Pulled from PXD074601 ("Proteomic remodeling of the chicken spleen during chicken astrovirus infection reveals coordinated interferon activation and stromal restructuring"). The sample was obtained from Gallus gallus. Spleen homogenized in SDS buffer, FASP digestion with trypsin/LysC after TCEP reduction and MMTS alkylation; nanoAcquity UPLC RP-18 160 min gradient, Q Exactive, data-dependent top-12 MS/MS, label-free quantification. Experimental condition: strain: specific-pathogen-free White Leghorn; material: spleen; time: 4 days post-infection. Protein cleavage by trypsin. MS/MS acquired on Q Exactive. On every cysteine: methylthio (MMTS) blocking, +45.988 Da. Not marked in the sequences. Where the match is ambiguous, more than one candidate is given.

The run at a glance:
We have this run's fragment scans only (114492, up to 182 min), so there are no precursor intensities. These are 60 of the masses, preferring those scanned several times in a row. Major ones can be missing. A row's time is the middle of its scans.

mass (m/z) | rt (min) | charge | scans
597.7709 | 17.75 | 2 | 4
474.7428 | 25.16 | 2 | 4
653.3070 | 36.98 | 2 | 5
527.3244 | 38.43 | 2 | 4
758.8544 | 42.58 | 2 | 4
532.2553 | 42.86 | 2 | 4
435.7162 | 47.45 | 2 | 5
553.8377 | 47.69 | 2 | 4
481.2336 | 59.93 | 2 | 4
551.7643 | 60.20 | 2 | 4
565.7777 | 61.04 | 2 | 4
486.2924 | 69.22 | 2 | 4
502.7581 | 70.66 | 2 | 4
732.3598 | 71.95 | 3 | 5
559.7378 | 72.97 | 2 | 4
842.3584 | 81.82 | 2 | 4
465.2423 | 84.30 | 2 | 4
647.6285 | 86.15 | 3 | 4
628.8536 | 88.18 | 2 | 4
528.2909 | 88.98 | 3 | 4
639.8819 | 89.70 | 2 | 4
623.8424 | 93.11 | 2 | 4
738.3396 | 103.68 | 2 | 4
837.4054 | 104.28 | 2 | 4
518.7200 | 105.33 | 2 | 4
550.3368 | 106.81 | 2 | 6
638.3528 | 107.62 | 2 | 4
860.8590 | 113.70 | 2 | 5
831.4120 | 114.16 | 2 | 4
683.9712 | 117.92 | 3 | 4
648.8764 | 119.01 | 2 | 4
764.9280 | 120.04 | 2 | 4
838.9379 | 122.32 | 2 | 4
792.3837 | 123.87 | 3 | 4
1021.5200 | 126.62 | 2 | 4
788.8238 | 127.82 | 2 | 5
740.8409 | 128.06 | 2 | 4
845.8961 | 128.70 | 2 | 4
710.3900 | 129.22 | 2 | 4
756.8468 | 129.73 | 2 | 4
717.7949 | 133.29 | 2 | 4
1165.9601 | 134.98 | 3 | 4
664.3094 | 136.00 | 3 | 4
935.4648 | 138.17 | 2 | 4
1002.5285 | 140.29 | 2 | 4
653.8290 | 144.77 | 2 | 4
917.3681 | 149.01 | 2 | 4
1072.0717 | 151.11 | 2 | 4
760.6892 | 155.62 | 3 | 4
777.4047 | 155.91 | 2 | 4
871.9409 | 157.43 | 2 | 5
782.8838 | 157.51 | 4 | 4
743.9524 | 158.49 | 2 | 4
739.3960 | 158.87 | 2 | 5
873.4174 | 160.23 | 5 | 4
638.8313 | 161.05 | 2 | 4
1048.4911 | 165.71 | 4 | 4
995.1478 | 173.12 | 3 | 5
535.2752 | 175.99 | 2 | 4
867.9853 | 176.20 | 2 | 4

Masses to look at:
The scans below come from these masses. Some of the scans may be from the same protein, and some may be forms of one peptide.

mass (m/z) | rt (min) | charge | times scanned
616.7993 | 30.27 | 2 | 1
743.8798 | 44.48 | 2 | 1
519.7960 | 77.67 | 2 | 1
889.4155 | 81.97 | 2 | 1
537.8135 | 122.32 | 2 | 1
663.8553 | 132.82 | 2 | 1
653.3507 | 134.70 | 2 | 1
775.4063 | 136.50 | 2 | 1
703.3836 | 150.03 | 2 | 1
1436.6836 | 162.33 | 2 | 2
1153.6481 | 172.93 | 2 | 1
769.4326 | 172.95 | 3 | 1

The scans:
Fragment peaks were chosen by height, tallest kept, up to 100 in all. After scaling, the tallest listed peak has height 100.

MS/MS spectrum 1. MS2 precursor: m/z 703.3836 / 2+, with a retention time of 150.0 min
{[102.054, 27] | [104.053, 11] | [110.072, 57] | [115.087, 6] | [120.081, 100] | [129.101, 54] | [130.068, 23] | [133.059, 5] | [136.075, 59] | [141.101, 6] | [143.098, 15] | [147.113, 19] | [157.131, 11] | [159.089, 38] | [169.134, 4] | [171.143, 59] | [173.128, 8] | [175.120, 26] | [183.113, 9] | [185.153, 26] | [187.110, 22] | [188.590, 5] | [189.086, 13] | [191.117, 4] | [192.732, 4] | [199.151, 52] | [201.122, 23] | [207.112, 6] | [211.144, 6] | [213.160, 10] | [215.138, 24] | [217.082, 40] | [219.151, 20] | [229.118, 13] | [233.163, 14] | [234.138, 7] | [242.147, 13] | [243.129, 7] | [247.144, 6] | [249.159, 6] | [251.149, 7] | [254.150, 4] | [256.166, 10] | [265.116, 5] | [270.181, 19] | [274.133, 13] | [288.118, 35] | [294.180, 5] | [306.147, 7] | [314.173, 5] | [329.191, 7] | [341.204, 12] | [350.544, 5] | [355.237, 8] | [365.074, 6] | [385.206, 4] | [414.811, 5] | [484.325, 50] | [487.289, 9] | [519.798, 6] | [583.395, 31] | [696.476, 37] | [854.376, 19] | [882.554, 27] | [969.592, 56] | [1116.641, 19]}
ID: SEAFSWLVPIVR isolated at M+2
Chance of being right: 0.90
From: Neurobeachin-like protein 2 (NBEAL2, A0A8V1A682)
Marked peaks: {"y1": 175.12, "y4": 484.33, "y5": 583.40, "y6": 696.48, "y7": 882.55, "y8": 969.59, "y9": 1116.64, "b2": 217.08, "b3": 288.12, "a2": 189.09, "AFS internal": 306.15, "imm. E": 102.05, "imm. F": 120.08, "imm. W": 159.09}

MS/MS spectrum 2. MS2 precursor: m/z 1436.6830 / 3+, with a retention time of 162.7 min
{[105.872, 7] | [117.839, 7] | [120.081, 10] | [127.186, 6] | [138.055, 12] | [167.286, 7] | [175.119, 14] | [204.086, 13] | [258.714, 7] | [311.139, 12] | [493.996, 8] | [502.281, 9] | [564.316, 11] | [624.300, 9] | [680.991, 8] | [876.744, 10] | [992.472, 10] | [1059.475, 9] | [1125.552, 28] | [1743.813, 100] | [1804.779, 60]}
ID: unassigned

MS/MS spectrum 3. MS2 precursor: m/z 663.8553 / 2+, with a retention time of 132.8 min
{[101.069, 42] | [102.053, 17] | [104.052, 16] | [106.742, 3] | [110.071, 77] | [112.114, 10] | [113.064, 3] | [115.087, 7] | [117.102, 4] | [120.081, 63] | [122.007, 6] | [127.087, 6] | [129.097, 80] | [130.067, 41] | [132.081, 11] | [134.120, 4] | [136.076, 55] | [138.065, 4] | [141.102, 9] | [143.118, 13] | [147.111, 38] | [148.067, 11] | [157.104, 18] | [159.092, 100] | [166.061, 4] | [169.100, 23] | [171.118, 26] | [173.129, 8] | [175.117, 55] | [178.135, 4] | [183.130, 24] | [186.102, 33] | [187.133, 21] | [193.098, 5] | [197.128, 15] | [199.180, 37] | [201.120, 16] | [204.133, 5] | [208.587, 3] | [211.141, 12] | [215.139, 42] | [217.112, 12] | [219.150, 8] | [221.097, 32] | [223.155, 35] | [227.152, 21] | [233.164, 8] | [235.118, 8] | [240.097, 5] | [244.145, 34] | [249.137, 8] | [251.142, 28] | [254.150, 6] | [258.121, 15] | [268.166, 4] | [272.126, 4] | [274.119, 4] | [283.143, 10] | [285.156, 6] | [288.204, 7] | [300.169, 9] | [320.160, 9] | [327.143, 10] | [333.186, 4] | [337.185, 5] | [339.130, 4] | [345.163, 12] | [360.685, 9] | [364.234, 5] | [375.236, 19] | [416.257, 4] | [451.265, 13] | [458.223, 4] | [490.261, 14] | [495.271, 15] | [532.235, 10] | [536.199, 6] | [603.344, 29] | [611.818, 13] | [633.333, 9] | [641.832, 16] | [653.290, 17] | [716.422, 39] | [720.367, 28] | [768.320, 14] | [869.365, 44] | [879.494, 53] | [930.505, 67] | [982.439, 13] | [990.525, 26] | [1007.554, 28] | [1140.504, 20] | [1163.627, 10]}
ID: YGVQYILDSIR
Chance of being right: 0.99
From: Neurobeachin-like protein 2 (NBEAL2, A0A8V1A682)
Marked peaks: {"y1": 175.12, "y2": 288.20, "y3": 375.24, "y4": 490.26, "y5": 603.34, "y6": 716.42, "y7": 879.49, "y8": 1007.55, "y10": 1163.63, "b3": 320.16, "y8-NH3": 990.53, "y8-H2O++": 495.27, "a2": 193.10, "GVQ internal": 285.16, "imm. Y": 136.08}

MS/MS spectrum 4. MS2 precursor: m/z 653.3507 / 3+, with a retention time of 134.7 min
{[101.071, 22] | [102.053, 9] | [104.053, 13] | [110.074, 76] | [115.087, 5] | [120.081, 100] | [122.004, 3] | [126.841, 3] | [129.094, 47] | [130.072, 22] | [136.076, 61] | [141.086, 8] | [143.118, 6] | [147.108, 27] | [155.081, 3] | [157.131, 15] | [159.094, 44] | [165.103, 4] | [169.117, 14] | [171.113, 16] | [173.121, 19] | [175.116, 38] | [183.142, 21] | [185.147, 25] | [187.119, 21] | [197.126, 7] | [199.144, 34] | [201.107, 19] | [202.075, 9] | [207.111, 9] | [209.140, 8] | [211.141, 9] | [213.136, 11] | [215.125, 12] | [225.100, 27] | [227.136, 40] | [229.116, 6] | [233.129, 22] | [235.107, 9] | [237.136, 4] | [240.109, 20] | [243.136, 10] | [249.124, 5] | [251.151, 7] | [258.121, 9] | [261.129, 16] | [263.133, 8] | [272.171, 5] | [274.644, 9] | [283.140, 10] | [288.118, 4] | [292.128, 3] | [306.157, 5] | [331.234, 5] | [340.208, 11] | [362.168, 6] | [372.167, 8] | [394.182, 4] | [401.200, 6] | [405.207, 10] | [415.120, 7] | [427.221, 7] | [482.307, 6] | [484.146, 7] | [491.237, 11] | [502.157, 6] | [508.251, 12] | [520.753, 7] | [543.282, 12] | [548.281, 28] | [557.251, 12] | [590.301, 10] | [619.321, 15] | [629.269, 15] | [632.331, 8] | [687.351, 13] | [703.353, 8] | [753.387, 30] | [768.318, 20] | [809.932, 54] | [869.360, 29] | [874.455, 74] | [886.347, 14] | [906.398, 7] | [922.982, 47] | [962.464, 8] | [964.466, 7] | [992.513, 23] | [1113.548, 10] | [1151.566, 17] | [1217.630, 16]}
ID: LPELLERDPYLAPFER
Chance of being right: 0.99
From: 1,4-alpha-glucan branching enzyme (GBE1, A0A8V0XZG0)
Marked peaks: {"y1": 175.12, "y4": 548.28, "y4++": 274.64, "y5": 619.32, "y8": 992.51, "y10++": 632.33, "y12++": 753.39, "y13++": 809.93, "y14++": 874.46, "y15++": 922.98, "b2": 211.14, "imm. F": 120.08, "imm. Y": 136.08}

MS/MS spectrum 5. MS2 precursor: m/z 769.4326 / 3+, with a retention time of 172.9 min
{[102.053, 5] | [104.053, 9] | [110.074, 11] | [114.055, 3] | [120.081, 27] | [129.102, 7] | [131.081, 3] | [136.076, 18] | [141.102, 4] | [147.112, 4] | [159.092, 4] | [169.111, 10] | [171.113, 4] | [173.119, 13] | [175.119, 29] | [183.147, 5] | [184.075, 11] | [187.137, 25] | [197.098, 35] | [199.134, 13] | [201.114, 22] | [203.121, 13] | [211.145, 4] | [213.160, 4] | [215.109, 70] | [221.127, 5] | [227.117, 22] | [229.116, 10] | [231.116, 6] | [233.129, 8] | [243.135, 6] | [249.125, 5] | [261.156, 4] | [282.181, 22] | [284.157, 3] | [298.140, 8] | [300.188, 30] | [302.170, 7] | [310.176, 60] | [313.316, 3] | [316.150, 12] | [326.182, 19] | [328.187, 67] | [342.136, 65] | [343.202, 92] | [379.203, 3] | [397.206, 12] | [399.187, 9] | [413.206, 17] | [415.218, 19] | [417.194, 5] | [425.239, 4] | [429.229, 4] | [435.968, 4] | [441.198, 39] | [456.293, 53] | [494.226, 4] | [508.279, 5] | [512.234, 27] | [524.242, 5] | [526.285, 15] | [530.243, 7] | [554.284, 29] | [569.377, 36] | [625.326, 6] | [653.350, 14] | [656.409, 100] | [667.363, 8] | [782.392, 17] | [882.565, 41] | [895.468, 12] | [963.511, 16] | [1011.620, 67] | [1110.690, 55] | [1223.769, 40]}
ID: (ac)-ATISDLPEDVLVELLSLLPAR
Chance of being right: 0.99
From: F-box protein 44 (A0A8V0ZH27)
Marked peaks: {"y1": 175.12, "y4": 456.29, "y5": 569.38, "y6": 656.41, "y9": 1011.62, "y10": 1110.69, "y11": 1223.77, "b1": 114.06, "b3": 328.19, "b4": 415.22, "b5": 530.24, "y3-NH3": 326.18, "b3-H2O": 310.18, "b4-H2O": 397.21, "b5-H2O": 512.23, "b6-H2O": 625.33, "a3": 300.19, "LP internal": 211.15, "VL internal": 213.16, "DL internal": 229.12, "EL internal": 243.14, "LPA internal": 282.18, "ISD-H2O internal": 298.14, "TIS internal": 302.17, "ISD internal": 316.15, "SDLP internal": 413.21, "PEDV internal": 441.20, "PEDVL internal": 554.28, "PEDVLV internal": 653.35, "imm. E": 102.05}

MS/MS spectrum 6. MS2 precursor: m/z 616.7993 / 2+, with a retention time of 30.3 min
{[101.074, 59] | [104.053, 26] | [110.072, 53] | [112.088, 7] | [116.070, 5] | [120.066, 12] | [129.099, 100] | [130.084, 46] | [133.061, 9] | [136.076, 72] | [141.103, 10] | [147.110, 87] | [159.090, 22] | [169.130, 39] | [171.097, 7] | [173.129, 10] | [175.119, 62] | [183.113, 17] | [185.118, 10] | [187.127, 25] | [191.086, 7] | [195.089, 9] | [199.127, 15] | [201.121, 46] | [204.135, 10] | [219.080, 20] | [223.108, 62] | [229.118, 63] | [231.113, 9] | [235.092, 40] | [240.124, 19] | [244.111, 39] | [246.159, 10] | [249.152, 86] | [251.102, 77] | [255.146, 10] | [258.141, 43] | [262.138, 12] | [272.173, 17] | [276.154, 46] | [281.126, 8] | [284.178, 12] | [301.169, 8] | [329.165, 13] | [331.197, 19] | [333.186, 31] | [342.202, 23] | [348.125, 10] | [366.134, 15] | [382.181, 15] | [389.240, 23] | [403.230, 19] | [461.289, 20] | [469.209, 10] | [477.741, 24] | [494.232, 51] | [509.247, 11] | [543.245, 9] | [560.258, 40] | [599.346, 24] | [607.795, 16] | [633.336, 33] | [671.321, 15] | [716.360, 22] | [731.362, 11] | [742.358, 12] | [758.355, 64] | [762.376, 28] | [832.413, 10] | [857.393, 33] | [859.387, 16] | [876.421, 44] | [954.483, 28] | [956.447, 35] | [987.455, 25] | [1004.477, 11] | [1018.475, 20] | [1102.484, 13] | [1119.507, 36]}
ID: LDQNEGDKWK
Chance of being right: 0.99
From: F-box protein 44 (A0A8V0ZH27)
Marked peaks: {"y1": 147.11, "y2": 333.19, "y3": 461.29, "y5": 633.34, "y6": 762.38, "y7": 876.42, "y8": 1004.48, "y9": 1119.51, "y9++": 560.26, "b2": 229.12, "y1-NH3": 130.08, "y7-NH3": 859.39, "y8-NH3": 987.46, "y8-NH3++": 494.23, "y9-NH3": 1102.48, "a2": 201.12, "prec-H2O++": 607.80, "imm. W": 159.09}

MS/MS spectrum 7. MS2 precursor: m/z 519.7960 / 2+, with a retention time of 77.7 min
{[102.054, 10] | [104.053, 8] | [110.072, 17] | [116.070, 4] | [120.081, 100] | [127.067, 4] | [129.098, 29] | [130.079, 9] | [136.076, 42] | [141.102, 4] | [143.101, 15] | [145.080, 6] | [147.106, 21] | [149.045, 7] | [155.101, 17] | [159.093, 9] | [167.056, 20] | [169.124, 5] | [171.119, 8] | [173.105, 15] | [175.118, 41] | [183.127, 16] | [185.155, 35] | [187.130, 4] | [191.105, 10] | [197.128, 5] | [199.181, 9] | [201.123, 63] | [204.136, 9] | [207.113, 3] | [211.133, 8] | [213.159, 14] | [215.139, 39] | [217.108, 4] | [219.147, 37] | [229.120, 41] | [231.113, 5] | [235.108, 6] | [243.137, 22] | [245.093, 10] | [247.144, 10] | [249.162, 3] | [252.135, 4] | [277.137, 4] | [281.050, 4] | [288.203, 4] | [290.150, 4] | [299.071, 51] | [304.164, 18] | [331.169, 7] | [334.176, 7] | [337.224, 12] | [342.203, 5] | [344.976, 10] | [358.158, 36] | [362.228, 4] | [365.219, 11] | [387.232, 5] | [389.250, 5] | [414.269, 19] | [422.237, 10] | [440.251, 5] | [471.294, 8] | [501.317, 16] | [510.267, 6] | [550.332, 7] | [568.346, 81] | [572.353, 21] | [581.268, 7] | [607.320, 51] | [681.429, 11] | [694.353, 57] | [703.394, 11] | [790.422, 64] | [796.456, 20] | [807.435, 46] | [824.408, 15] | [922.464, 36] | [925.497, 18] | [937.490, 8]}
ID: IEDLPGPLGK
Chance of being right: 0.99
From: F-box protein 44 (A0A8V0ZH27)
Marked peaks: {"y2": 204.14, "y4": 414.27, "y5": 471.29, "y6": 568.35, "y7": 681.43, "y8": 796.46, "y9": 925.50, "b2": 243.14, "b3": 358.16, "b6-H2O": 607.32, "a2": 215.14, "PGP internal": 252.14, "LPGP internal": 365.22, "PGPLG internal": 422.24, "imm. E": 102.05}

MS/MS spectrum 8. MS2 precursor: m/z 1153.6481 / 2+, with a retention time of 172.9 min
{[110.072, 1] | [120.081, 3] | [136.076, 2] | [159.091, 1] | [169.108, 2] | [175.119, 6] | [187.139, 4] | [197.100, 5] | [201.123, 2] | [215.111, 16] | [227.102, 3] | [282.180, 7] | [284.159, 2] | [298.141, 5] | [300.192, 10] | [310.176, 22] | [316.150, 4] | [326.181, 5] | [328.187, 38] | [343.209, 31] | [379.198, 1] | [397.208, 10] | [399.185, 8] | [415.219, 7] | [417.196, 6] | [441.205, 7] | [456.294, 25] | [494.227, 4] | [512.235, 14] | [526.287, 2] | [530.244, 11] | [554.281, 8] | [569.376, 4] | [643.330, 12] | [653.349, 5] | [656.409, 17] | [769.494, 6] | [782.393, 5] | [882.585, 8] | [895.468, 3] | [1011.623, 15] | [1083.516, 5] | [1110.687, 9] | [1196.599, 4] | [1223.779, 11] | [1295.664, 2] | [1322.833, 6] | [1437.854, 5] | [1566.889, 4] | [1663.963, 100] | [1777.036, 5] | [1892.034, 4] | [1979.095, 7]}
Same neutral mass as scan 5, in a different charge state and at about the same time. Recurring here: scan 5's b5, y1, y4, y5, y6, y9, y10 and y11.
ID: (ac)-ATISDLPEDVLVELLSLLPAR
Chance of being right: 0.99
From: F-box protein 44 (A0A8V0ZH27)
Marked peaks: {"y1": 175.12, "y3": 343.21, "y4": 456.29, "y5": 569.38, "y6": 656.41, "y7": 769.49, "y8": 882.59, "y9": 1011.62, "y10": 1110.69, "y11": 1223.78, "y12": 1322.83, "y13": 1437.85, "y14": 1566.89, "y15": 1663.96, "y16": 1777.04, "y18": 1979.10, "b3": 328.19, "b4": 415.22, "b5": 530.24, "b6": 643.33, "b10": 1083.52, "b11": 1196.60, "b12": 1295.66, "y3-NH3": 326.18, "b3-H2O": 310.18, "b4-H2O": 397.21, "b5-H2O": 512.24, "a3": 300.19, "IS internal": 201.12, "PE internal": 227.10, "LPA internal": 282.18, "ISD-H2O internal": 298.14, "ISD internal": 316.15, "TISD internal": 417.20, "PEDVL internal": 554.28, "PEDVLV internal": 653.35}

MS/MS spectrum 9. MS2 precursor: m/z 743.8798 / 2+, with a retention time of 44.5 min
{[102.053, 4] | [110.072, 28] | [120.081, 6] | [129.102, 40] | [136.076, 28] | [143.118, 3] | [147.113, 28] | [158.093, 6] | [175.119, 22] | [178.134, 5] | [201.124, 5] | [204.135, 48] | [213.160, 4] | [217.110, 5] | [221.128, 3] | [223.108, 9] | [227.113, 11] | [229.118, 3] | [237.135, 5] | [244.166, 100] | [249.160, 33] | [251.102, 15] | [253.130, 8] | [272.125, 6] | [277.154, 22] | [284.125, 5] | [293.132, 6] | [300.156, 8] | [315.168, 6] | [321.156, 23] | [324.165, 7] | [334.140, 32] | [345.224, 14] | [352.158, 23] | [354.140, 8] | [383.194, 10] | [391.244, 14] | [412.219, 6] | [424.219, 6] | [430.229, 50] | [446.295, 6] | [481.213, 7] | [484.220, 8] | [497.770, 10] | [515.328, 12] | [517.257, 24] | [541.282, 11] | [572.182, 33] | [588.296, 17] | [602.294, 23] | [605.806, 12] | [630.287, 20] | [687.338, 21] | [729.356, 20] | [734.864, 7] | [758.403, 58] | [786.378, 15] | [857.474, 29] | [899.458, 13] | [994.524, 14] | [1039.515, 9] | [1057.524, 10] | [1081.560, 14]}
ID: IYESHVGIASPEGK
Chance of being right: 0.99
From: 1,4-alpha-glucan branching enzyme (GBE1, A0A8V0XZG0)
Marked peaks: {"y1": 147.11, "y2": 204.14, "y4": 430.23, "y5": 517.26, "y6": 588.30, "y8": 758.40, "y9": 857.47, "y10": 994.52, "y10++": 497.77, "y11": 1081.56, "y11++": 541.28, "y12++": 605.81, "y13++": 687.34, "b2": 277.15, "b5": 630.29, "b6": 729.36, "b7": 786.38, "b8": 899.46, "b10": 1057.52, "y1-H2O": 129.10, "y3-H2O": 315.17, "y4-H2O": 412.22, "b10-H2O": 1039.52, "a2": 249.16, "a5": 602.29, "prec-H2O++": 734.86, "HV internal": 237.14, "PEG internal": 284.13, "SHV internal": 324.17, "ESH internal": 354.14, "imm. H": 110.07, "imm. Y": 136.08}

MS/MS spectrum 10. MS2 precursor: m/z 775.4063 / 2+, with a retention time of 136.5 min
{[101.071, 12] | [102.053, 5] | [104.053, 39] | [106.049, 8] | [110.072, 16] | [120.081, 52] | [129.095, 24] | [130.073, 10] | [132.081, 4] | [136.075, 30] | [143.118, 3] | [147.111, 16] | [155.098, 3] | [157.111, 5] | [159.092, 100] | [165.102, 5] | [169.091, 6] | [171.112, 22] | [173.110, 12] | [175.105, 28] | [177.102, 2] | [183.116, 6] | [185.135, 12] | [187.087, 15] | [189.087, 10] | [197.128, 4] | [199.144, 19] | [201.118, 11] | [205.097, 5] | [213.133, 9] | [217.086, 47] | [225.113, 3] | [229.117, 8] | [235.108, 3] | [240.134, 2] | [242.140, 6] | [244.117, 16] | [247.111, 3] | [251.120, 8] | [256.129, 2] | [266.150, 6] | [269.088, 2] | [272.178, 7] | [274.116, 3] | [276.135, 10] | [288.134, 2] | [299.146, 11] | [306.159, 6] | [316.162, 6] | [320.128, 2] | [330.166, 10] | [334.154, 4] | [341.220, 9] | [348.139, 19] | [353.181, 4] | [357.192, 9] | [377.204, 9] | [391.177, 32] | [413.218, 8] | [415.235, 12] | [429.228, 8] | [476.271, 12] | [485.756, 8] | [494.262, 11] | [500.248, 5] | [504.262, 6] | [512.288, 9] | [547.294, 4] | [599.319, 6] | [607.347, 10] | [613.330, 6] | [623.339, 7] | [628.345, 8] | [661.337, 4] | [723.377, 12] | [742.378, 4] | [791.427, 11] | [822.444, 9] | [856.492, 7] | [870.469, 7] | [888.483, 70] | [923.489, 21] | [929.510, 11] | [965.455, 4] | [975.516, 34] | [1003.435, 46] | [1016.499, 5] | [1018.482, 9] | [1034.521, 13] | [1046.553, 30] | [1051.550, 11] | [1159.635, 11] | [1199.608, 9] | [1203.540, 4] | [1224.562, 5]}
ID: FGWLASPPAFVTEK
Chance of being right: 0.99
From: 1,4-alpha-glucan branching enzyme (GBE1, A0A8V0XZG0)
Marked peaks: {"y1": 147.11, "y3": 377.20, "y4": 476.27, "y5": 623.34, "y7": 791.43, "y8": 888.48, "y9": 975.52, "y10": 1046.55, "y11": 1159.64, "b2": 205.10, "b3": 391.18, "b4": 504.26, "y8-H2O": 870.47, "b2-H2O": 187.09, "a2": 177.10, "ASP internal": 256.13, "PPA internal": 266.15, "VTE internal": 330.17, "ASPP internal": 353.18, "GWL internal": 357.19, "PPAF internal": 413.22, "PAFV internal": 415.24, "PPAFV internal": 512.29, "PPAFVT internal": 613.33, "imm. F": 120.08, "imm. W": 159.09}

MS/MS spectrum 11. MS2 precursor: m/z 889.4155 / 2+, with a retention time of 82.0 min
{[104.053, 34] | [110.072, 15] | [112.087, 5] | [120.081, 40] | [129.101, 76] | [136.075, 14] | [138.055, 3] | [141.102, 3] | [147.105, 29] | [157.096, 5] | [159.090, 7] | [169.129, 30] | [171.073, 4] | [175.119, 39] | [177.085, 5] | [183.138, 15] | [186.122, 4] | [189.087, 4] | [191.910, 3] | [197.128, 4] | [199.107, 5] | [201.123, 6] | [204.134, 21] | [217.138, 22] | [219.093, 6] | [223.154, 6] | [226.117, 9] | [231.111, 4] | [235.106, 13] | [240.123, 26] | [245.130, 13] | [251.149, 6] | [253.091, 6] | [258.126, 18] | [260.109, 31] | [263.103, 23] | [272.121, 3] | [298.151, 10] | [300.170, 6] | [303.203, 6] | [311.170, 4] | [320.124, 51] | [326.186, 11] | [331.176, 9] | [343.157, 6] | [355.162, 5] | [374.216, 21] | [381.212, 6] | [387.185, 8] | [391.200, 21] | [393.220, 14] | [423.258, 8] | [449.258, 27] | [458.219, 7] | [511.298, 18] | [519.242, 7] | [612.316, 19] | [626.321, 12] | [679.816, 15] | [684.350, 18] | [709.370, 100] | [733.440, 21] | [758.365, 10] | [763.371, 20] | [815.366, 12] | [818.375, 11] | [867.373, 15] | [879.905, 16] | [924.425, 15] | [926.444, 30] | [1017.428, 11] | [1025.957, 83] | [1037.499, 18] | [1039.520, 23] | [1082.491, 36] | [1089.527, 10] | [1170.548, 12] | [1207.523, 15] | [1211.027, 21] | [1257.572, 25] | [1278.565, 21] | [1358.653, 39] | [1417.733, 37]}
ID: FDGVTSMLYHDHGIGK isolated at M+1
Chance of being right: 0.90
From: 1,4-alpha-glucan branching enzyme (GBE1, A0A8V0XZG0)
Marked peaks: {"y2": 204.13, "y5": 511.30, "y6": 626.32, "y8": 926.44, "y12": 1358.65, "b2": 263.10, "b3": 320.12, "y1-H2O": 129.10, "y2-H2O": 186.12, "a2": 235.11, "imm. M": 104.05, "imm. H": 110.07, "imm. F": 120.08, "imm. Y": 136.08}

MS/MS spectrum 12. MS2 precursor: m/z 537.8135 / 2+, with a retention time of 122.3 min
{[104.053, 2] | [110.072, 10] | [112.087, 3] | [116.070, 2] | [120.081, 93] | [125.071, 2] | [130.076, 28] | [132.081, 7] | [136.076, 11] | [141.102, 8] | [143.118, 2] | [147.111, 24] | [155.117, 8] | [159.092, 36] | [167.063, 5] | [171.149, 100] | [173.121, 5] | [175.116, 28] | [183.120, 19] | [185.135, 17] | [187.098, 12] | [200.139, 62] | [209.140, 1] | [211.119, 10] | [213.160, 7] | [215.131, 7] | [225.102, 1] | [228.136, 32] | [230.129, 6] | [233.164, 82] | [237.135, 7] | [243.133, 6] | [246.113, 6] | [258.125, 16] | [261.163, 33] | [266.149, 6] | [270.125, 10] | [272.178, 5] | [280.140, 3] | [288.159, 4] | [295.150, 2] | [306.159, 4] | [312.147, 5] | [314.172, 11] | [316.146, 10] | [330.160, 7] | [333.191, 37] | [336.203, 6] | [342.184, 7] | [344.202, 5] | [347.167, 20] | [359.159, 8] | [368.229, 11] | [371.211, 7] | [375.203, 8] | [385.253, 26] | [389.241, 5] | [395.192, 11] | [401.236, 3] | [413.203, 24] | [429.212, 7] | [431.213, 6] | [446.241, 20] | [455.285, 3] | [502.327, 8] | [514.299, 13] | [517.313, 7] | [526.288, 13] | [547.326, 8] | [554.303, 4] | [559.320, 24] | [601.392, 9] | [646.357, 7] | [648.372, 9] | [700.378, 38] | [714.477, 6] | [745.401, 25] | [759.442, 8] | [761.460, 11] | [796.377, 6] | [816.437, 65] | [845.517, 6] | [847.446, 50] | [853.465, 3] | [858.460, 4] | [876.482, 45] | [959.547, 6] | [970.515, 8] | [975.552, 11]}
ID: VVDLTTLWK
Chance of being right: 0.90
From: F-box protein 44 (A0A8V0ZH27)
Marked peaks: {"y1": 147.11, "y2": 333.19, "y4": 547.33, "y5": 648.37, "y6": 761.46, "y7": 876.48, "y8": 975.55, "b3": 314.17, "y7-H2O": 858.46, "a2": 171.15, "DLTT internal": 431.21, "imm. W": 159.09}

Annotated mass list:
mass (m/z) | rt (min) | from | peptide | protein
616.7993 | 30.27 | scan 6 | LDQNEGDKWK | F-box protein 44 (A0A8V0ZH27)
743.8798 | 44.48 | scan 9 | IYESHVGIASPEGK | GBE1
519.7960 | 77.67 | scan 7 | IEDLPGPLGK | F-box protein 44 (A0A8V0ZH27)
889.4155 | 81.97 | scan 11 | FDGVTSMLYHDHGIGK isolated at M+1 | GBE1
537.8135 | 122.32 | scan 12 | VVDLTTLWK | F-box protein 44 (A0A8V0ZH27)
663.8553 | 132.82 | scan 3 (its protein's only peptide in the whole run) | YGVQYILDSIR | NBEAL2 (rests on one peptide)
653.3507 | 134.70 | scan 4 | LPELLERDPYLAPFER | GBE1
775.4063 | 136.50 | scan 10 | FGWLASPPAFVTEK | GBE1
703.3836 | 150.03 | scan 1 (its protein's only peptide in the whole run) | SEAFSWLVPIVR isolated at M+2 | NBEAL2 (rests on one peptide)
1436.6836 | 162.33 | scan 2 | unassigned | -
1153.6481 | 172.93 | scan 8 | (ac)-ATISDLPEDVLVELLSLLPAR | F-box protein 44 (A0A8V0ZH27)
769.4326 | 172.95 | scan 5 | (ac)-ATISDLPEDVLVELLSLLPAR | F-box protein 44 (A0A8V0ZH27)

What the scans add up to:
- Scans 1 and 3: 2 peptides of Neurobeachin-like protein 2 (NBEAL2, A0A8V1A682). These scans cover residues 1074-1084 and 1707-1718 of its 2774 residues.
- Scans 4, 9, 10 and 11: 4 peptides of 1,4-alpha-glucan branching enzyme (GBE1, A0A8V0XZG0). These scans cover residues 14-29, 185-198, 342-357 and 580-593 of its 701 residues.
- Scans 5, 6, 7, 8 and 12: 4 peptides of F-box protein 44 (A0A8V0ZH27). These scans cover residues 2-22, 38-46 and 94-113 of its 241 residues.